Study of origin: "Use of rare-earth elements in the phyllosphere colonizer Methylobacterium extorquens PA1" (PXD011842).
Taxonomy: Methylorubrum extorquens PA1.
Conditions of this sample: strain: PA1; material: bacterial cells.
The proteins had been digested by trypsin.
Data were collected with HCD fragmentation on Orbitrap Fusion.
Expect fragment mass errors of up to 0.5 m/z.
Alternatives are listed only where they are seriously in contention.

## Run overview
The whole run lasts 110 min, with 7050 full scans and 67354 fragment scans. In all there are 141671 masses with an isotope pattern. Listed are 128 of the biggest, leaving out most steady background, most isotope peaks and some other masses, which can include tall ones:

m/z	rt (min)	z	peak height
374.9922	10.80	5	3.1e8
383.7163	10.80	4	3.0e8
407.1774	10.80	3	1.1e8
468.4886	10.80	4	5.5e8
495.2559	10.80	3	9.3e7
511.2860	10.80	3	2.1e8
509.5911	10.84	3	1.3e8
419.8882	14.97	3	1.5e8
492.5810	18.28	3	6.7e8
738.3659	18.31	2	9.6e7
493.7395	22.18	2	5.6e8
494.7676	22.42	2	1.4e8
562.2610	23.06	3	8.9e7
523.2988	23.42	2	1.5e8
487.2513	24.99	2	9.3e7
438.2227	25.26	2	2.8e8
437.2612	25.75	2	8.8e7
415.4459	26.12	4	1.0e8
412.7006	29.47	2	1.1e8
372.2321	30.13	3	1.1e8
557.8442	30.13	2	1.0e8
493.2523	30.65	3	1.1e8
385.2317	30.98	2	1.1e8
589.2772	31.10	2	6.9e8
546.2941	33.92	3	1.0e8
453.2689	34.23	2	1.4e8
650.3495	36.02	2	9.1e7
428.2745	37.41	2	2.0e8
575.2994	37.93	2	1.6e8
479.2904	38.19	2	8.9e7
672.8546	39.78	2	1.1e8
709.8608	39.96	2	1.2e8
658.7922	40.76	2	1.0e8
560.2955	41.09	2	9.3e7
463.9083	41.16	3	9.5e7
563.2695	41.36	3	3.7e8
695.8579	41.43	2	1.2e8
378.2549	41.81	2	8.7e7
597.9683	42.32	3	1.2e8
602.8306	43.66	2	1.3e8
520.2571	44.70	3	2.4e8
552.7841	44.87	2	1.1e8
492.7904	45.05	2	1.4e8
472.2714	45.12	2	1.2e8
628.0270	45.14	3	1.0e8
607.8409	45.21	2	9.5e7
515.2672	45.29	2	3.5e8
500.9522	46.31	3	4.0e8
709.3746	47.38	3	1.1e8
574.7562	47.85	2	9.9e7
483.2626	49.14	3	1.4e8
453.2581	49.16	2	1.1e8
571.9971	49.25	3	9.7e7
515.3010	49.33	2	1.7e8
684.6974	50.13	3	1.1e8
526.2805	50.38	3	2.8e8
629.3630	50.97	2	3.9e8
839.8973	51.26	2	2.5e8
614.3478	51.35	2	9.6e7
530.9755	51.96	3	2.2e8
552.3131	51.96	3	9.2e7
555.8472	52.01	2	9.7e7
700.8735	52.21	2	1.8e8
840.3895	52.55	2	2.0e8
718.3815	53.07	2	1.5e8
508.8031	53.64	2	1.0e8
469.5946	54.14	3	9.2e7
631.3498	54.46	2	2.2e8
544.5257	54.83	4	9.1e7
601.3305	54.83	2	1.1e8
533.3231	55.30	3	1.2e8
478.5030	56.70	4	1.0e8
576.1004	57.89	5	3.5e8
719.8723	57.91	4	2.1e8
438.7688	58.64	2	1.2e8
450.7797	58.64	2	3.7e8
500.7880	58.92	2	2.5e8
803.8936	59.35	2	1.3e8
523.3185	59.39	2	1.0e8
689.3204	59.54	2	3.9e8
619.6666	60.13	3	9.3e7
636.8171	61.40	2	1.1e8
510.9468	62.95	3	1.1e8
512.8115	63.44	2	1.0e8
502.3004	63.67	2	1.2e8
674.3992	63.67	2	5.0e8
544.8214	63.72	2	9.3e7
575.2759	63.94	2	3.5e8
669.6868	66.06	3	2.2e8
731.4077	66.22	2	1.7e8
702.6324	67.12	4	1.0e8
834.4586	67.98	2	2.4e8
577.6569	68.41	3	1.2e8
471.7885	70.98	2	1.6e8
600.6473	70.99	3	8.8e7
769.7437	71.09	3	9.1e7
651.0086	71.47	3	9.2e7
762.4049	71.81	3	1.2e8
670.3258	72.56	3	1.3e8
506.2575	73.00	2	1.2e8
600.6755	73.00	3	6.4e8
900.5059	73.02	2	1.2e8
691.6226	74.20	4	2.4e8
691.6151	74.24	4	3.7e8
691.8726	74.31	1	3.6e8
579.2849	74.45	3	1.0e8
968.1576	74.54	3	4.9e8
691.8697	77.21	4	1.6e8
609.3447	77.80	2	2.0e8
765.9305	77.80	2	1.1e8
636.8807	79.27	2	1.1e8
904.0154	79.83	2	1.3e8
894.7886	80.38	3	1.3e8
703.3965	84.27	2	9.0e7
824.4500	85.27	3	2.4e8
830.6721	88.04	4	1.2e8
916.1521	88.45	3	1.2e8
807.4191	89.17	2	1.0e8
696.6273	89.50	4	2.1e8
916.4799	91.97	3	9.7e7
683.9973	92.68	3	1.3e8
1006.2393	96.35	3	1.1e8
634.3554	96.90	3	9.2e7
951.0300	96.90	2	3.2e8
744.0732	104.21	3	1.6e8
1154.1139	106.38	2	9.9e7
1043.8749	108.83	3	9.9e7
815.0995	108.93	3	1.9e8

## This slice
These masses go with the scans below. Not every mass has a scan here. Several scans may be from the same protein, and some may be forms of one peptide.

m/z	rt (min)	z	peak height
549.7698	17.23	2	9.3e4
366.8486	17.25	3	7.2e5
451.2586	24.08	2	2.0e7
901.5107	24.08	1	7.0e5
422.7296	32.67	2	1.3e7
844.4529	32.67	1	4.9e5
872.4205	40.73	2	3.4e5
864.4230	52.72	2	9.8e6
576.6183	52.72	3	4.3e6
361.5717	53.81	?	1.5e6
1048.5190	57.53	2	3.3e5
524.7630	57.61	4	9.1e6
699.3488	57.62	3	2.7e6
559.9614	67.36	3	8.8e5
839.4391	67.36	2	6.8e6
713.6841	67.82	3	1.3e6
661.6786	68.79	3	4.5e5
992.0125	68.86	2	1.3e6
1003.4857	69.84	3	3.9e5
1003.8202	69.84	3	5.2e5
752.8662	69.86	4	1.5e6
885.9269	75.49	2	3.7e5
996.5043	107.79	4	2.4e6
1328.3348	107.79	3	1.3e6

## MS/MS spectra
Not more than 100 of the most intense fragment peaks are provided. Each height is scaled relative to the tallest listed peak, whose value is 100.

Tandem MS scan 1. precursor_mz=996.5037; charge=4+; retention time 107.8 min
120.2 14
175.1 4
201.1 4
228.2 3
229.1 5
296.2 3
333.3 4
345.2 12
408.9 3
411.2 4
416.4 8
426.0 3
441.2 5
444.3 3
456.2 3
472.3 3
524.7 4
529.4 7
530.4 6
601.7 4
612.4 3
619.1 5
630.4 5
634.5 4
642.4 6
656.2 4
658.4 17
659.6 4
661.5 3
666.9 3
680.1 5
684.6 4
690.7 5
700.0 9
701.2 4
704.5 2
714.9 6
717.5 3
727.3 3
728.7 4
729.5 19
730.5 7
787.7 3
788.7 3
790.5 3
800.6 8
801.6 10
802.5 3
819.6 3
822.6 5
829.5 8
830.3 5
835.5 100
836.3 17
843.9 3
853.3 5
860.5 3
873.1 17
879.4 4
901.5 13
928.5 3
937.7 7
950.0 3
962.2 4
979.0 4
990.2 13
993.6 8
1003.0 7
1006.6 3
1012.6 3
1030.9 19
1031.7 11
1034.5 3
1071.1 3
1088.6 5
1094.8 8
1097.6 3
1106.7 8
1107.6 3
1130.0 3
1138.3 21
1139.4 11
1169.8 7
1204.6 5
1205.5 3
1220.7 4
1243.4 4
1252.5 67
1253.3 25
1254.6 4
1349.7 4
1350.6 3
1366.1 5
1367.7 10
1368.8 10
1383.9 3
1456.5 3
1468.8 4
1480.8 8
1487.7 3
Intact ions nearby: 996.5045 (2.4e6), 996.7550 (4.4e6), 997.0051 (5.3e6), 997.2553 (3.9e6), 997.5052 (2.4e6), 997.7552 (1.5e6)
Rank 1: IGVGEYLDQMFGGIPMSQGEMVRPTALGFTAAELAGLR
How sure: high
Source protein: Acyl-CoA dehydrogenase family protein (KEC54_12600, A0AAX3WN27, Methylorubrum extorquens)
Peak annotations:
mz,ion
120.2,imm(F)
175.1,y1
345.2,y3
416.4,y4
529.4,y5
658.4,y6
659.6,y6 13C
729.5,y7
730.5,y7 13C
800.6,y8
822.6,y16++
829.5,b8-H2O
835.5,y24+++
873.1,y25+++
901.5,y9
1030.9,y20++
1094.8,y21++
1106.7,b10
1107.6,b10 13C
1138.3,y22++
1252.5,y24++
1349.7,b13-H2O
1350.6,b13-H2O 13C
1367.7,b13
1368.8,b13 13C
1480.8,b14

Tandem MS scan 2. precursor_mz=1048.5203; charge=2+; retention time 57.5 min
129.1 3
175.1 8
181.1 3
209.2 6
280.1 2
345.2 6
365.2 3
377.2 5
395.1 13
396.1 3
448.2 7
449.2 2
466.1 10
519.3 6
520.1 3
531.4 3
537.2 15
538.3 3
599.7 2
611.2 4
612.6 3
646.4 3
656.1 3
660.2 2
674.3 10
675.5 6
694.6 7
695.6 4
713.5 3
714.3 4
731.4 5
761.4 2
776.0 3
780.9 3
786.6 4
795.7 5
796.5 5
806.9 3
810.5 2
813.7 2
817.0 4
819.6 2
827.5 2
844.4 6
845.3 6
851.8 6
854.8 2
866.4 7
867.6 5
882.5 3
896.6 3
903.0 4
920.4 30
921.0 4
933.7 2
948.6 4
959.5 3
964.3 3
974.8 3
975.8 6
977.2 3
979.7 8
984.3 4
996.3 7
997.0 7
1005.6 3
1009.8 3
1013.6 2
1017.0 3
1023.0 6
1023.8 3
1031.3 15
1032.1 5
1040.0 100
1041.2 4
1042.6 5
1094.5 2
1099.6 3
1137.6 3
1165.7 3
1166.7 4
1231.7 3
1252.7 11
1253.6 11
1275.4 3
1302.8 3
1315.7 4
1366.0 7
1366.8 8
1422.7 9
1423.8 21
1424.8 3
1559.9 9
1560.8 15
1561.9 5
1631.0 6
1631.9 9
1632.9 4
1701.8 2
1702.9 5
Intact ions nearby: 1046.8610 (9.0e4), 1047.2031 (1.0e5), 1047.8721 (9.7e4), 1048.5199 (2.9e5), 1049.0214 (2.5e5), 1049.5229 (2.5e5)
Rank 1: EQHAAHGLSWLATYGEAVR
How sure: high
Source protein: Acyl-CoA dehydrogenase family protein (KEC54_12600, A0AAX3WN27, Methylorubrum extorquens)
Peak annotations:
mz,ion
175.1,y1
345.2,y3
377.2,b3-H2O
395.1,b3
396.1,b3 13C
448.2,b4-H2O
466.1,b4
519.3,b5-H2O
531.4,y5
537.2,b5
538.3,b5 13C
646.4,a6
674.3,b6
675.5,b6 13C
713.5,b7-H2O
714.3,b7-NH3
731.4,b7
827.5,b8-NH3
844.4,b8
866.4,y8
920.4,y17++
979.7,y9
1099.6,b10-H2O
1165.7,y10
1252.7,y11
1422.7,y13
1559.9,y14
1701.8,y16

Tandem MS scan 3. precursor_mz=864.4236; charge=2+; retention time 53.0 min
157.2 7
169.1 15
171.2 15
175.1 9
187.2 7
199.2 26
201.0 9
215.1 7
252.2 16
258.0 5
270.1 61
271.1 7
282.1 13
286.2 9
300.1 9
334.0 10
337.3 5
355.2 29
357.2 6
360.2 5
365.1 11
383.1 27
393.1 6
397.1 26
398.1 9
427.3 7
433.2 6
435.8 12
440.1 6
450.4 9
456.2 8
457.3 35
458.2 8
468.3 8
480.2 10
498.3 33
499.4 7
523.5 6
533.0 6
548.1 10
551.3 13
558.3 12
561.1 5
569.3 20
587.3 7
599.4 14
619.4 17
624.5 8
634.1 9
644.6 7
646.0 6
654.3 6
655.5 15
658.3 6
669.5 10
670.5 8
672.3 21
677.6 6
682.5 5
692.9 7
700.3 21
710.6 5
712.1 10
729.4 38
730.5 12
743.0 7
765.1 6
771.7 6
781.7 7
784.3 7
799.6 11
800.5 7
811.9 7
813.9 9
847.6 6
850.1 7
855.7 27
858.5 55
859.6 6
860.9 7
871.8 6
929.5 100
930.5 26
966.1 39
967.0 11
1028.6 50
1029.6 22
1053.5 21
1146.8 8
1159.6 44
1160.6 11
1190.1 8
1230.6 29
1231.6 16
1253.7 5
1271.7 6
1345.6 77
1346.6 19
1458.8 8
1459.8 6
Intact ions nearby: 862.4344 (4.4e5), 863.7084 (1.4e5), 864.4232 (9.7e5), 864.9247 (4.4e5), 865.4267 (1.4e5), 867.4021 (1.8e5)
Rank 1: TPAIDAMVAEGNTPANR
How sure: high
Source protein: Acyl-CoA dehydrogenase family protein (KEC54_12600, A0AAX3WN27, Methylorubrum extorquens)
Peak annotations:
mz,ion
157.2,y1-H2O
171.2,a2
175.1,y1
199.2,b2
252.2,b3-H2O
270.1,b3
360.2,y3
383.1,b4
457.3,y4
458.2,y4 13C
480.2,b5-H2O
498.3,b5
499.4,b5 13C
551.3,b6-H2O
558.3,y5
569.3,b6
654.3,y6-H2O
672.3,y6 or a7
682.5,b7-H2O
700.3,b7
729.4,y7
730.5,y7 13C
799.6,b8
800.5,b8 13C
813.9,y16++
855.7,prec-H2O++
858.5,y8
859.6,y8 13C
929.5,y9
930.5,y9 13C
1028.6,y10
1029.6,y10 13C
1159.6,y11
1160.6,y11 13C
1230.6,y12
1231.6,y12 13C
1253.7,b13-H2O
1271.7,b13
1345.6,y13
1346.6,y13 13C
1458.8,y14
1459.8,y14 13C

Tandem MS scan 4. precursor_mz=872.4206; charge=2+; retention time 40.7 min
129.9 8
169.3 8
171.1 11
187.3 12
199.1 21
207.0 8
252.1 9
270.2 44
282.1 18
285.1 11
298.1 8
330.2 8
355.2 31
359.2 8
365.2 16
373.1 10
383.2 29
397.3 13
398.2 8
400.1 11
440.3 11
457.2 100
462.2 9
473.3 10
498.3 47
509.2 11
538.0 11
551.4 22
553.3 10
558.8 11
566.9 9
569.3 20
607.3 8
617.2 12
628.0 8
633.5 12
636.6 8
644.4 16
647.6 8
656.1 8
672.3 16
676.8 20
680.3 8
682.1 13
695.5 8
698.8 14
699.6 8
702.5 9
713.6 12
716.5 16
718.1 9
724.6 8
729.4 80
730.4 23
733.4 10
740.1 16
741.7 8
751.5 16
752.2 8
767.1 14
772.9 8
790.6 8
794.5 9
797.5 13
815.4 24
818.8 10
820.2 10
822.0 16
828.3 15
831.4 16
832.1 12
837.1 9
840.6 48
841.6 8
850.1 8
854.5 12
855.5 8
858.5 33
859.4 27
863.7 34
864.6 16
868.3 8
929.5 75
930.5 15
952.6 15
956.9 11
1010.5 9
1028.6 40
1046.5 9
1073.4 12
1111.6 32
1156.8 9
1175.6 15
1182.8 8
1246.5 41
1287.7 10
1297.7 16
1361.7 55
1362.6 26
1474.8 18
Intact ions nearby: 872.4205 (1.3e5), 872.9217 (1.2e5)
Against scan 3, this peptide measures about 15.99 Da heavier. The peaks in common include that scan's b4, b5, b6, y4, y7, y8, y9 and y10. Shifted by that mass: that scan's b7 to 716.5, b8 to 815.4, b13 to 1287.7, y11 to 1175.6, y12 to 1246.5.
Rank 1: TPAIDAM[Oxidation]VAEGNTPANR
How sure: high
Source protein: Acyl-CoA dehydrogenase family protein (KEC54_12600, A0AAX3WN27, Methylorubrum extorquens)
Peak annotations:
mz,ion
171.1,a2
199.1,b2
252.1,b3-H2O
270.2,b3
355.2,a4
365.2,b4-H2O
383.2,b4
457.2,y4
498.3,b5
551.4,b6-H2O
569.3,b6
672.3,y6
716.5,b7
729.4,y7
730.4,y7 13C
797.5,b8-H2O
815.4,b8
822.0,y16++
858.5,y8
863.7,prec-H2O++
929.5,y9
930.5,y9 13C
1010.5,y10-H2O
1028.6,y10
1175.6,y11
1246.5,y12
1287.7,b13
1361.7,y13
1362.6,y13 13C
1474.8,y14

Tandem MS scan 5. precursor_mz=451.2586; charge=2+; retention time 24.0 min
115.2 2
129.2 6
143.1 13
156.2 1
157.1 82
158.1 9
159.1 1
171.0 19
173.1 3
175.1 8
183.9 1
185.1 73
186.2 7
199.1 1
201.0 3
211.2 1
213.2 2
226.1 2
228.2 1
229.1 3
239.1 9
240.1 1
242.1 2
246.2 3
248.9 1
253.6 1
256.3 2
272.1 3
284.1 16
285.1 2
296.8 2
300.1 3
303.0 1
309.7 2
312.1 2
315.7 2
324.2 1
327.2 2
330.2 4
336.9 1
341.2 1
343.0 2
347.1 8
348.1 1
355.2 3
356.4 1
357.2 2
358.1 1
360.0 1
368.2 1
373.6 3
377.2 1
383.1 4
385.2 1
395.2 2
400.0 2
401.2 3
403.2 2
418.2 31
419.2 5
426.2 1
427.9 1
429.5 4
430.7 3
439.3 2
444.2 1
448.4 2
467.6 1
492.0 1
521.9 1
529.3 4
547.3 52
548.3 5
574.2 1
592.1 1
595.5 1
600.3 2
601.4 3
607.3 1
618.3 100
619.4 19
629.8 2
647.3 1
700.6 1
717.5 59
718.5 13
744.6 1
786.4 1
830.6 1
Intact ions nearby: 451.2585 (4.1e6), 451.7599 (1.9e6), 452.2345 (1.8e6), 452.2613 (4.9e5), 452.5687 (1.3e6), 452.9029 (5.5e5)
Rank 1: ALVAEATAR
How sure: high
Source protein: Acyl-CoA dehydrogenase family protein (KEC54_12600, A0AAX3WN27, Methylorubrum extorquens)
Peak annotations:
mz,ion
157.1,a2 or y1-H2O
175.1,y1
185.1,b2
229.1,y2-NH3
246.2,y2
284.1,b3
309.7,y6++
327.2,a4
330.2,y3-NH3
347.1,y3
355.2,b4
401.2,y4-NH3
418.2,y4
419.2,y4 13C
529.3,y5-H2O
547.3,y5
548.3,y5 13C
601.4,y6-NH3
618.3,y6
619.4,y6 13C
717.5,y7
718.5,y7 13C

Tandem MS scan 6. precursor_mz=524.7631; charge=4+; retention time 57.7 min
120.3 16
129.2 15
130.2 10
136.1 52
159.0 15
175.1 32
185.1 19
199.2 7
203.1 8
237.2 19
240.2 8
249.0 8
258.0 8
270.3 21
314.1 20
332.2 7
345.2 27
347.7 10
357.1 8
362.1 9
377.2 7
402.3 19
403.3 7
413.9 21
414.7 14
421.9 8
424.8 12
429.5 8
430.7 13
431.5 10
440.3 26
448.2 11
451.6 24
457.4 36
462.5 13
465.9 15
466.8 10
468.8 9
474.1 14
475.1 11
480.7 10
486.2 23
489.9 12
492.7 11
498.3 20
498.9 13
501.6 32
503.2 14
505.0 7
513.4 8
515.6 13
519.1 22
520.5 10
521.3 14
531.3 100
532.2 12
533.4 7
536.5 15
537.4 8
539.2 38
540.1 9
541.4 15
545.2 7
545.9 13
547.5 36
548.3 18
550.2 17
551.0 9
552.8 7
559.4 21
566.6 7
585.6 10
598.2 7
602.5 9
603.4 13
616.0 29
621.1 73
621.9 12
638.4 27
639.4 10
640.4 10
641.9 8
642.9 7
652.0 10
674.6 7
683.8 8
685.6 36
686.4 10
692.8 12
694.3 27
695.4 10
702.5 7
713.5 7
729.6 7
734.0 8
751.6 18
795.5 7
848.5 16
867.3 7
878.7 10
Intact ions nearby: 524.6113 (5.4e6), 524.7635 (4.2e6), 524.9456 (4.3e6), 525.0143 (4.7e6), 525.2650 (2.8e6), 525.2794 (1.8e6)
The same neutral mass as scan 2, in a different charge state and at about the same time. The peaks in common include that scan's y1, y3 and y5.
Rank 1: EQHAAHGLSWLATYGEAVR
How sure: high
Source protein: Acyl-CoA dehydrogenase family protein (KEC54_12600, A0AAX3WN27, Methylorubrum extorquens)
Peak annotations:
mz,ion
136.1,imm(Y)
159.0,imm(W)
175.1,y1
240.2,b2-H2O
258.0,b2
345.2,y3
377.2,b3-H2O
457.4,b9-H2O++
474.1,y4
531.3,y5
532.2,y5 13C
559.4,b10++
616.0,b11++
694.3,y6
695.4,y6 13C
795.5,y7

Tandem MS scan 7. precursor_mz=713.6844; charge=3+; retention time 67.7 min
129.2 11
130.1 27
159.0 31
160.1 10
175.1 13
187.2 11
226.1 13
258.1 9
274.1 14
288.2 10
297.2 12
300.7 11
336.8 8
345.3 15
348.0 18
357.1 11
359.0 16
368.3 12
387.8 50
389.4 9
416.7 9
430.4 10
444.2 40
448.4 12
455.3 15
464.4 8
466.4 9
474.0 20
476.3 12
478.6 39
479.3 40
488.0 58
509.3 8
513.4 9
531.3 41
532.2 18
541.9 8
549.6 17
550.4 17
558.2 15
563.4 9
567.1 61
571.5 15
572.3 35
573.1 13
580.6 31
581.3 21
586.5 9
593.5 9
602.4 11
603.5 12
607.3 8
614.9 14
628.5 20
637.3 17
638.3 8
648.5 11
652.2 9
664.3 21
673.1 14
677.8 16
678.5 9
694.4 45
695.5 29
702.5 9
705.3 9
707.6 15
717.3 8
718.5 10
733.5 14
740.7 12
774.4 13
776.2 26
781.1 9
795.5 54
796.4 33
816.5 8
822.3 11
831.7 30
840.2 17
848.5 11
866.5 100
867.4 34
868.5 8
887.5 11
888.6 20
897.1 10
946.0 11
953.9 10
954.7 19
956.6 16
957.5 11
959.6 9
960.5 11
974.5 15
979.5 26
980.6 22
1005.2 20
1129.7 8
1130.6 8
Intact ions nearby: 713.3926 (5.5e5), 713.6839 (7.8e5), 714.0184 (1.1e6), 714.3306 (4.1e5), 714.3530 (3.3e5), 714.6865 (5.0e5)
Rank 1: none found

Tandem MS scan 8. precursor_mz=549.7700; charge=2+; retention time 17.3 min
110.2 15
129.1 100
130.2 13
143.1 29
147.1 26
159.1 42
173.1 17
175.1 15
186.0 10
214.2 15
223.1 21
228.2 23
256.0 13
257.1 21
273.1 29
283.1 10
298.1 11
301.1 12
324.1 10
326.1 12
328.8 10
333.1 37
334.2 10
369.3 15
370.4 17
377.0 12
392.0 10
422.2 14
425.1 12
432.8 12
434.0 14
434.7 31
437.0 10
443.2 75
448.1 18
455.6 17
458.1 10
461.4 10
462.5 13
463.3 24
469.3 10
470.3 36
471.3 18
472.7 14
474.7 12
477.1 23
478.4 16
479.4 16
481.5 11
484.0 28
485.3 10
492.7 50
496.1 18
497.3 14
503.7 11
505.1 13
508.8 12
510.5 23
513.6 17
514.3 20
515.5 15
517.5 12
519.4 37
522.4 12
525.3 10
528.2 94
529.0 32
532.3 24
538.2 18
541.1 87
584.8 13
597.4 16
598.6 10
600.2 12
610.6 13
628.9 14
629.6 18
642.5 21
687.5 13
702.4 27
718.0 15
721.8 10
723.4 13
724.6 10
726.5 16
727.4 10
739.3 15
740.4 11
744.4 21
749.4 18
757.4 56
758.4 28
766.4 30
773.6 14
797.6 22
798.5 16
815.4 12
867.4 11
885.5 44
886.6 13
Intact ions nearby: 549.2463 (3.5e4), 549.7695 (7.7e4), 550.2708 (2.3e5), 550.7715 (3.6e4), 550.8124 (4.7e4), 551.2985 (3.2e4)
Rank 1: [Carbamyl]-AVKDGDHWK
How sure: fairly high
Source protein: a variant or close relative of Acyl-CoA dehydrogenase family protein (KEC54_12600, A0AAX3WN27, Methylorubrum extorquens)
Peak annotations:
mz,ion
129.1,y1-H2O
147.1,y1
159.1,imm(W)
214.2,b2
333.1,y2
443.2,y7++
470.3,y3
492.7,y8++
514.3,b5
541.1,prec-H2O++
739.3,y6-H2O
757.4,y6
758.4,y6 13C
766.4,b7
867.4,y7-H2O
885.5,y7
886.6,y7 13C

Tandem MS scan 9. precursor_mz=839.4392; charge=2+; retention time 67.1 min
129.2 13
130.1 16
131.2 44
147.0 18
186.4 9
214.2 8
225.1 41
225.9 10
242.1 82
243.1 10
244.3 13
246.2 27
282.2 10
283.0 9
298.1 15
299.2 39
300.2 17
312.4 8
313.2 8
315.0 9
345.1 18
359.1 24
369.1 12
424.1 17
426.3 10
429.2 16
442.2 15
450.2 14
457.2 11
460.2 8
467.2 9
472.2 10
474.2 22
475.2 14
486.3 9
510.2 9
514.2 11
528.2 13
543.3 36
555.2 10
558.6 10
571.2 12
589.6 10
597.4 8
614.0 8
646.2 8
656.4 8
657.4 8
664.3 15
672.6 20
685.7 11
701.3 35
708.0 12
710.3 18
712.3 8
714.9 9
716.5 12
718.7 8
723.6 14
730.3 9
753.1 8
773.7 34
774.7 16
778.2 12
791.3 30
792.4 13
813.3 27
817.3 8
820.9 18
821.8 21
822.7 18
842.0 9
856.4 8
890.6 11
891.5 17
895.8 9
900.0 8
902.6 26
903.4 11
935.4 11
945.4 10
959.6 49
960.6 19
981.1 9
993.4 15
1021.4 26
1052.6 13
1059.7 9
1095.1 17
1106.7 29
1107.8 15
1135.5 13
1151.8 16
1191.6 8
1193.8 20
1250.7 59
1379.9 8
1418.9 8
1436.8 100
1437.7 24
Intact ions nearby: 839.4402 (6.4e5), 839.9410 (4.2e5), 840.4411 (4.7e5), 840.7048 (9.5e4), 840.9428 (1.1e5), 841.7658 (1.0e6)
Rank 1: LQGEGSFGETEALLVK
How sure: high
Source protein: Acyl-CoA dehydrogenase family protein (KEC54_12600, A0AAX3WN27, Methylorubrum extorquens)
Peak annotations:
mz,ion
129.2,y1-H2O
130.1,y1-NH3
147.0,y1
214.2,a2
225.1,b2-NH3
242.1,b2
246.2,y2
282.2,b3-NH3
299.2,b3
359.1,y3
457.2,a5
467.2,b5-H2O
472.2,y4
543.3,y5
555.2,b6-NH3
597.4,y11++
672.6,y6
701.3,b7-H2O
773.7,y7
774.7,y7 13C
902.6,y8
903.4,y8 13C
959.6,y9
960.6,y9 13C
1106.7,y10
1107.8,y10 13C
1135.5,b11
1193.8,y11
1250.7,y12
1379.9,y13
1418.9,y14-H2O
1436.8,y14
1437.7,y14 13C

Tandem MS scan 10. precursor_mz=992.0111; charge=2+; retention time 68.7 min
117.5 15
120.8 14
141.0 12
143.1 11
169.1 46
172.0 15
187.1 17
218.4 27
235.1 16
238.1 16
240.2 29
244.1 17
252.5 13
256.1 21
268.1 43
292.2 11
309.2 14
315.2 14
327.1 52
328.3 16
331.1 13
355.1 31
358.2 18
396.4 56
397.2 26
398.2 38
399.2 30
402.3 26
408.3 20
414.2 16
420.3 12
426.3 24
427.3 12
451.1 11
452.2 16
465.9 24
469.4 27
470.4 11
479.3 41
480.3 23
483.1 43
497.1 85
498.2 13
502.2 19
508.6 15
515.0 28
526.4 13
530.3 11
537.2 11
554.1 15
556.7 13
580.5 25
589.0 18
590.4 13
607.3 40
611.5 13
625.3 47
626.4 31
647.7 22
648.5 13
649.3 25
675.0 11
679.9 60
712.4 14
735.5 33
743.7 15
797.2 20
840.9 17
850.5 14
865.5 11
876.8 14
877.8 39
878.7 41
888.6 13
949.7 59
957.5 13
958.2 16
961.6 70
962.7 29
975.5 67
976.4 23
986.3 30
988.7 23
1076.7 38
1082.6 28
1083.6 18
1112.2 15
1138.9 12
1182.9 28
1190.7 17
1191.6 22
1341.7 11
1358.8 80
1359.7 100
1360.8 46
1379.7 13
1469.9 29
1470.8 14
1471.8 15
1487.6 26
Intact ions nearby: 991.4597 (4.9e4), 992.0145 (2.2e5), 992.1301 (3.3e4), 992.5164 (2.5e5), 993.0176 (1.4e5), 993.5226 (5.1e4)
Rank 1: AASPAVQPANDPTDFVALAK
How sure: high
Source protein: Acyl-CoA dehydrogenase family protein (KEC54_12600, A0AAX3WN27, Methylorubrum extorquens)
Peak annotations:
mz,ion
143.1,b2
218.4,y2
309.2,b4-H2O
327.1,b4
331.1,y3
398.2,b5
402.3,y4
469.4,a6
479.3,b6-H2O
497.1,b6
498.2,b6 13C
607.3,b7-H2O
625.3,b7
679.9,y13++
877.8,y17++
961.6,y9
962.7,y9 13C
1076.7,y10
1190.7,y11
1341.7,y13-NH3
1358.8,y13

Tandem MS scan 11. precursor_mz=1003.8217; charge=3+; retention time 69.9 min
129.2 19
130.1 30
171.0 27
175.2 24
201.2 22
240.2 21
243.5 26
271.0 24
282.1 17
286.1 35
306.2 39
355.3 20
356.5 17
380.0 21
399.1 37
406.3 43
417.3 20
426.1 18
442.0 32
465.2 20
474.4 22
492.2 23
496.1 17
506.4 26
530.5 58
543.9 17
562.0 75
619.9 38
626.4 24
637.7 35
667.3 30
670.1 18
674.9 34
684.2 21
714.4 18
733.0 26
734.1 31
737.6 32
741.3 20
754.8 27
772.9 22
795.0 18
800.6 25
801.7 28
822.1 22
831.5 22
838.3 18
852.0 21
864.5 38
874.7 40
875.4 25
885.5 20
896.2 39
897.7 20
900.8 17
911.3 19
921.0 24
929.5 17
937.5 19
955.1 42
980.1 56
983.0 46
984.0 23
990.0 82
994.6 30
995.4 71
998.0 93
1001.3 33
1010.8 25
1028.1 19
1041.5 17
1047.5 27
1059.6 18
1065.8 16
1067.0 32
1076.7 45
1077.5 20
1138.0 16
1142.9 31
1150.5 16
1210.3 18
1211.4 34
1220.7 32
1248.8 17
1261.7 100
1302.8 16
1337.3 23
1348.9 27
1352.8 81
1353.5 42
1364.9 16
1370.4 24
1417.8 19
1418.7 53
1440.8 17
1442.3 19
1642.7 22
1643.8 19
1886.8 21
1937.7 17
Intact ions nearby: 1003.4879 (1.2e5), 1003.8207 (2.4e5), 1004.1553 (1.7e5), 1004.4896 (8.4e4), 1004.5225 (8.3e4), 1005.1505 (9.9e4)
Rank 1: IREATSAGAATIGASGLDEDMEAIRSEMR at M+1
How sure: fairly high
Source protein: Acyl-CoA dehydrogenase family protein (KEC54_12600, A0AAX3WN27, Methylorubrum extorquens)
Peak annotations:
mz,ion
175.2,y1
286.1,b5++
306.2,y2
399.1,b3
417.3,y3-H2O
562.0,y9++
741.3,y12++
822.1,b18++
1076.7,y20++
1370.4,y27++
1417.8,b28++
1642.7,b18
1643.8,b18 13C
1886.8,b20

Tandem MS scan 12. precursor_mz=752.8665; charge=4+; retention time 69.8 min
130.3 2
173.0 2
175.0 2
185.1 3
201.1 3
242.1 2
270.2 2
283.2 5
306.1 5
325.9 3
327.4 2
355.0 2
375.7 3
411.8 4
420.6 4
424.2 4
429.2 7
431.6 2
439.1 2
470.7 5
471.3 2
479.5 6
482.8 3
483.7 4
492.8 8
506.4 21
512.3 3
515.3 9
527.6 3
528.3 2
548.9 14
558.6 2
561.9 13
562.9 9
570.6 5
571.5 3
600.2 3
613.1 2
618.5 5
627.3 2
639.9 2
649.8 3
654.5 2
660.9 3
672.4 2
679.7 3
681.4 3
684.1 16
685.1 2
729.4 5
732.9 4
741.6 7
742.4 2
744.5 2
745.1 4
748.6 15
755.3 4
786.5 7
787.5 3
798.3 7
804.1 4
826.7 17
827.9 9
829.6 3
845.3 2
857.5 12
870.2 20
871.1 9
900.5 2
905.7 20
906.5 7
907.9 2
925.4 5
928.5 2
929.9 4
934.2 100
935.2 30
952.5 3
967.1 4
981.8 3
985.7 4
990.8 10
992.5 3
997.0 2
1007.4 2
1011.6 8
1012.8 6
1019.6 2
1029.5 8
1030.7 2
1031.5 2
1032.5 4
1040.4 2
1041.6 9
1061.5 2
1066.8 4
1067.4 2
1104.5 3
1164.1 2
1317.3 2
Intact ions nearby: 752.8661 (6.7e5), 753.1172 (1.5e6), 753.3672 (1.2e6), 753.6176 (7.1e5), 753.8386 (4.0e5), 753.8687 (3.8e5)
Rank 1: IREATSAGAATIGASGLDEDMEAIRSEMR
How sure: high
Source protein: Acyl-CoA dehydrogenase family protein (KEC54_12600, A0AAX3WN27, Methylorubrum extorquens)
Peak annotations:
mz,ion
270.2,b2
306.1,y2
506.4,b11-H2O++
515.3,b11++
561.9,y9++
684.1,y11++
729.4,b7
748.6,prec-H2O++++
786.5,b8
787.5,b8 13C
826.7,y14++
857.5,b9
870.2,y15++
905.7,y16++
928.5,b10
934.2,y17++
990.8,y18++
1011.6,b11-H2O
1012.8,b11-H2O 13C
1029.5,b11
1030.7,b11 13C

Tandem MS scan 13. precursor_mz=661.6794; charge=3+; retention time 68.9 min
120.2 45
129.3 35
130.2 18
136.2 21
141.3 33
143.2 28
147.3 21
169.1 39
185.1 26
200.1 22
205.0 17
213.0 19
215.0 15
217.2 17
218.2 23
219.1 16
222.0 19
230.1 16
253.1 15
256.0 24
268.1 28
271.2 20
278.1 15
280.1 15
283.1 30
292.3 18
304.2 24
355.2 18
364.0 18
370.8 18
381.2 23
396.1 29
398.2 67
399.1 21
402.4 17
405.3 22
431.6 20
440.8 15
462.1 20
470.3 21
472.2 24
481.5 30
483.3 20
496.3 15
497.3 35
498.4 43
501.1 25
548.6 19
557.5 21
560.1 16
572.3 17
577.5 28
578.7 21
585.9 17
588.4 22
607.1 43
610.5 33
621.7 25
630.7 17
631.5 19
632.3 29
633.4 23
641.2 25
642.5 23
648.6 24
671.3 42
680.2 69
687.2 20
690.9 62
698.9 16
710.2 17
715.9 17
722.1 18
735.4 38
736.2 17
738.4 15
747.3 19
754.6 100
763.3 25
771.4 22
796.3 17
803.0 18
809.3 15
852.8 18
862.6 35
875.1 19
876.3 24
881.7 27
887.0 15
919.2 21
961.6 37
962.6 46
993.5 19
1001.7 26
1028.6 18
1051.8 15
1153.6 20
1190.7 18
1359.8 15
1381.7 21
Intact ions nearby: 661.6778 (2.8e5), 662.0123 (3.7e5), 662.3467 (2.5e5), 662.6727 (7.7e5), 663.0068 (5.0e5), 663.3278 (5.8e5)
Same neutral mass as scan 10, in a different charge state and at about the same time. Recurring here: that scan's b2, b5, b6, y2, y4, y9, y11 and y13++.
Rank 1: AASPAVQPANDPTDFVALAK
How sure: high
Source protein: Acyl-CoA dehydrogenase family protein (KEC54_12600, A0AAX3WN27, Methylorubrum extorquens)
Peak annotations:
mz,ion
120.2,imm(F)
143.2,b2
147.3,y1
218.2,y2
230.1,b3
398.2,b5
399.1,b5 13C
402.4,y4
481.5,y9++
497.3,b6
631.5,y12++
680.2,y13++
763.3,y7
919.2,b19++
961.6,y9
1190.7,y11

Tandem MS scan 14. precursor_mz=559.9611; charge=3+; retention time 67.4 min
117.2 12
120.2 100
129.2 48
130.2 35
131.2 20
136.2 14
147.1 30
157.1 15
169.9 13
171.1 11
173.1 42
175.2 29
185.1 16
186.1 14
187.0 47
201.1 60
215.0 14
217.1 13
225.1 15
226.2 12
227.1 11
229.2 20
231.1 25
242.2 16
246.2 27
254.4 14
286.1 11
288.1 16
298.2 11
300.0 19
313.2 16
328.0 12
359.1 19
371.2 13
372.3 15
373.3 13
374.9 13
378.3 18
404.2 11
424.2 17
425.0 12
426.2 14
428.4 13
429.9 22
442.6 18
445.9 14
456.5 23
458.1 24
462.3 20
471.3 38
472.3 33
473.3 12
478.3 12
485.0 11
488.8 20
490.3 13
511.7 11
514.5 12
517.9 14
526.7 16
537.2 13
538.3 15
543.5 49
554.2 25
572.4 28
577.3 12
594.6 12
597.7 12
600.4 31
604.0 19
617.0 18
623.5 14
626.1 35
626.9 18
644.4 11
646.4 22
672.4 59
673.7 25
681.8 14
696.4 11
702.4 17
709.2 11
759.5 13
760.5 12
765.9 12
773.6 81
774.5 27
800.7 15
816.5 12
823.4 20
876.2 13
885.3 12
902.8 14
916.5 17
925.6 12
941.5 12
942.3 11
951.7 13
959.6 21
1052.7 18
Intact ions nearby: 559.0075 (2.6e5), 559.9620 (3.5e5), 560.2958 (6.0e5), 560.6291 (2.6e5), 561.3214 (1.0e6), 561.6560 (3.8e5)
The same neutral mass as scan 9, in a different charge state and at about the same time. Recurring here: that scan's b2, y1, y2, y5, y6, y7 and y9.
Rank 1: LQGEGSFGETEALLVK
How sure: high
Source protein: Acyl-CoA dehydrogenase family protein (KEC54_12600, A0AAX3WN27, Methylorubrum extorquens)
Peak annotations:
mz,ion
120.2,imm(F)
129.2,y1-H2O
147.1,y1
242.2,b2
246.2,y2
428.4,b4
543.5,y5
572.4,b6
604.0,b12++
626.1,y12++
672.4,y6
773.6,y7
774.5,y7 13C
959.6,y9

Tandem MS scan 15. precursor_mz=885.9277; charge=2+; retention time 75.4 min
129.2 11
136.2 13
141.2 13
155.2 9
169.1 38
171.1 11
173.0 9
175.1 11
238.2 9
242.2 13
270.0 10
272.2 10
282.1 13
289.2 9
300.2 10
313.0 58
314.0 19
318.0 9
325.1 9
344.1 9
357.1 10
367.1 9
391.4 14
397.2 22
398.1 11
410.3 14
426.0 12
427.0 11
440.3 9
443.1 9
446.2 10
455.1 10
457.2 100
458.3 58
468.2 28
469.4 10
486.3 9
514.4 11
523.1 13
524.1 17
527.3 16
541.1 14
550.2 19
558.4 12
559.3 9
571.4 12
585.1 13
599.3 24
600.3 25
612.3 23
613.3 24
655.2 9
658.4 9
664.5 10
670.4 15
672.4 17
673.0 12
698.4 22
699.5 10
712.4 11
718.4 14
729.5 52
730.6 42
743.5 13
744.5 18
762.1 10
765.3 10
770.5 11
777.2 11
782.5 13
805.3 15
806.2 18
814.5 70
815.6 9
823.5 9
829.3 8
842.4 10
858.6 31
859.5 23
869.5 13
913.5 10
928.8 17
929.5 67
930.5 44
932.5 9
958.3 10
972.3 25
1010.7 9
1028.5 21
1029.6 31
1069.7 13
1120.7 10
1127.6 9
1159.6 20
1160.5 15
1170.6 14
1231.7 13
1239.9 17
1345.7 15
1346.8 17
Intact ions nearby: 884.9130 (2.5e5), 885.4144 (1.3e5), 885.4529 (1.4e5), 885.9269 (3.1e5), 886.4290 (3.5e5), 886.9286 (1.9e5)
Compared with scan 3, the neutral mass is about 43.01 Da heavier. Shared peaks include that scan's y4, y5, y7, y8, y9, y10, y11 and y13. Shifted by that mass: that scan's b2 to 242.2, b3 to 313.0, b6 to 612.3, b7 to 743.5, b8 to 842.4.
Rank 1: [Carbamyl]-TPAIDAMVAEGNTPANR
How sure: fairly high
Source protein: Acyl-CoA dehydrogenase family protein (KEC54_12600, A0AAX3WN27, Methylorubrum extorquens)
Peak annotations:
mz,ion
175.1,y1
242.2,b2
272.2,y2-NH3
289.2,y2
313.0,b3
440.3,y4-NH3
457.2,y4
558.4,y5
612.3,b6
672.4,y6
712.4,y7-NH3
729.5,y7
743.5,b7
842.4,b8
858.6,y8
913.5,b9
929.5,y9
930.5,y9 13C
1028.5,y10
1159.6,y11
1160.5,y11 13C
1345.7,y13

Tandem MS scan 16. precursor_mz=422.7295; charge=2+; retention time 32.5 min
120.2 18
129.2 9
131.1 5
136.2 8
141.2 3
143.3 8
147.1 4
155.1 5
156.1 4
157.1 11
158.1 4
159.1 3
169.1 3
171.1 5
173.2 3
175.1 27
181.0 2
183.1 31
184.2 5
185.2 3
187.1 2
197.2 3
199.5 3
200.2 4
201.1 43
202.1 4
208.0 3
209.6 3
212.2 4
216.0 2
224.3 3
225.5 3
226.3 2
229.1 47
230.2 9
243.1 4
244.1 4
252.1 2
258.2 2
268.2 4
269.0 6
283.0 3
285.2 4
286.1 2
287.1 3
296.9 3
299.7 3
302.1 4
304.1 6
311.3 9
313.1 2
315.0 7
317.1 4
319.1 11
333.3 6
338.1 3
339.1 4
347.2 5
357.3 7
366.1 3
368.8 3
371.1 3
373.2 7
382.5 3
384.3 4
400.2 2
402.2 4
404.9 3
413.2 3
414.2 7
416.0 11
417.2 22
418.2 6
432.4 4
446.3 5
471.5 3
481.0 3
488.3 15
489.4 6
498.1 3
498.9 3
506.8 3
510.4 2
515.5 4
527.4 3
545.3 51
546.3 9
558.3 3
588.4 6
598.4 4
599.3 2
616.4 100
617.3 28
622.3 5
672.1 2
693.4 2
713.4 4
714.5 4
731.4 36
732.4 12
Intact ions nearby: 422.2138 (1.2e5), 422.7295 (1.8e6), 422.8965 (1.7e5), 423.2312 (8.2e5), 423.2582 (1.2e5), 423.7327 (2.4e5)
Rank 1: LDAGALER
How sure: high
Source protein: Acyl-CoA dehydrogenase family protein (KEC54_12600, A0AAX3WN27, Methylorubrum extorquens)
Peak annotations:
mz,ion
157.1,y1-H2O
175.1,y1
201.1,a2
229.1,b2
304.1,y2
339.1,b4-H2O
417.2,y3
418.2,y3 13C
488.3,y4
489.4,y4 13C
545.3,y5
546.3,y5 13C
598.4,y6-H2O
616.4,y6
617.3,y6 13C
731.4,y7
732.4,y7 13C

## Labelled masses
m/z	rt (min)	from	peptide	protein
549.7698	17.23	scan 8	[Carbamyl]-AVKDGDHWK	a variant or close relative of Acyl-CoA dehydrogenase family protein (A0AAX3WN27)
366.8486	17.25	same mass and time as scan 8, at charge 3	[Carbamyl]-AVKDGDHWK	a variant or close relative of Acyl-CoA dehydrogenase family protein (A0AAX3WN27)
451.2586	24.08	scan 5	ALVAEATAR	Acyl-CoA dehydrogenase family protein (A0AAX3WN27)
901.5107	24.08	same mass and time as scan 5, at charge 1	ALVAEATAR	Acyl-CoA dehydrogenase family protein (A0AAX3WN27)
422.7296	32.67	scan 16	LDAGALER	Acyl-CoA dehydrogenase family protein (A0AAX3WN27)
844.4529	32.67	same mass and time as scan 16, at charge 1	LDAGALER	Acyl-CoA dehydrogenase family protein (A0AAX3WN27)
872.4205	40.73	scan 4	TPAIDAM[Oxidation]VAEGNTPANR	Acyl-CoA dehydrogenase family protein (A0AAX3WN27)
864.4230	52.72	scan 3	TPAIDAMVAEGNTPANR	Acyl-CoA dehydrogenase family protein (A0AAX3WN27)
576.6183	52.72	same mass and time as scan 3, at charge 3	TPAIDAMVAEGNTPANR	Acyl-CoA dehydrogenase family protein (A0AAX3WN27)
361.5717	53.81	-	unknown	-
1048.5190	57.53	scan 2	EQHAAHGLSWLATYGEAVR	Acyl-CoA dehydrogenase family protein (A0AAX3WN27)
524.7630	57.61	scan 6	EQHAAHGLSWLATYGEAVR	Acyl-CoA dehydrogenase family protein (A0AAX3WN27)
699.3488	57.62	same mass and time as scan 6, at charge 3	EQHAAHGLSWLATYGEAVR	Acyl-CoA dehydrogenase family protein (A0AAX3WN27)
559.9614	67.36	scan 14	LQGEGSFGETEALLVK	Acyl-CoA dehydrogenase family protein (A0AAX3WN27)
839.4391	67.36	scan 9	LQGEGSFGETEALLVK	Acyl-CoA dehydrogenase family protein (A0AAX3WN27)
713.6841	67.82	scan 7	unknown	-
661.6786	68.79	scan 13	AASPAVQPANDPTDFVALAK	Acyl-CoA dehydrogenase family protein (A0AAX3WN27)
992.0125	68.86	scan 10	AASPAVQPANDPTDFVALAK	Acyl-CoA dehydrogenase family protein (A0AAX3WN27)
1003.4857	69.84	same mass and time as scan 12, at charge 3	IREATSAGAATIGASGLDEDMEAIRSEMR	Acyl-CoA dehydrogenase family protein (A0AAX3WN27)
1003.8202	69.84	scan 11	IREATSAGAATIGASGLDEDMEAIRSEMR at M+1	Acyl-CoA dehydrogenase family protein (A0AAX3WN27)
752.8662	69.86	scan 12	IREATSAGAATIGASGLDEDMEAIRSEMR	Acyl-CoA dehydrogenase family protein (A0AAX3WN27)
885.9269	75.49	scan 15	[Carbamyl]-TPAIDAMVAEGNTPANR	Acyl-CoA dehydrogenase family protein (A0AAX3WN27)
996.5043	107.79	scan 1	IGVGEYLDQMFGGIPMSQGEMVRPTALGFTAAELAGLR	Acyl-CoA dehydrogenase family protein (A0AAX3WN27)
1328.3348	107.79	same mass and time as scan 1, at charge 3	IGVGEYLDQMFGGIPMSQGEMVRPTALGFTAAELAGLR	Acyl-CoA dehydrogenase family protein (A0AAX3WN27)

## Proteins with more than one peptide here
- Scans 1, 2, 3, 4, 5, 6, 8, 9, 10, 11, 12, 13, 14, 15 and 16: 9 peptides of Acyl-CoA dehydrogenase family protein (KEC54_12600, A0AAX3WN27, Methylorubrum extorquens) or of its close relatives.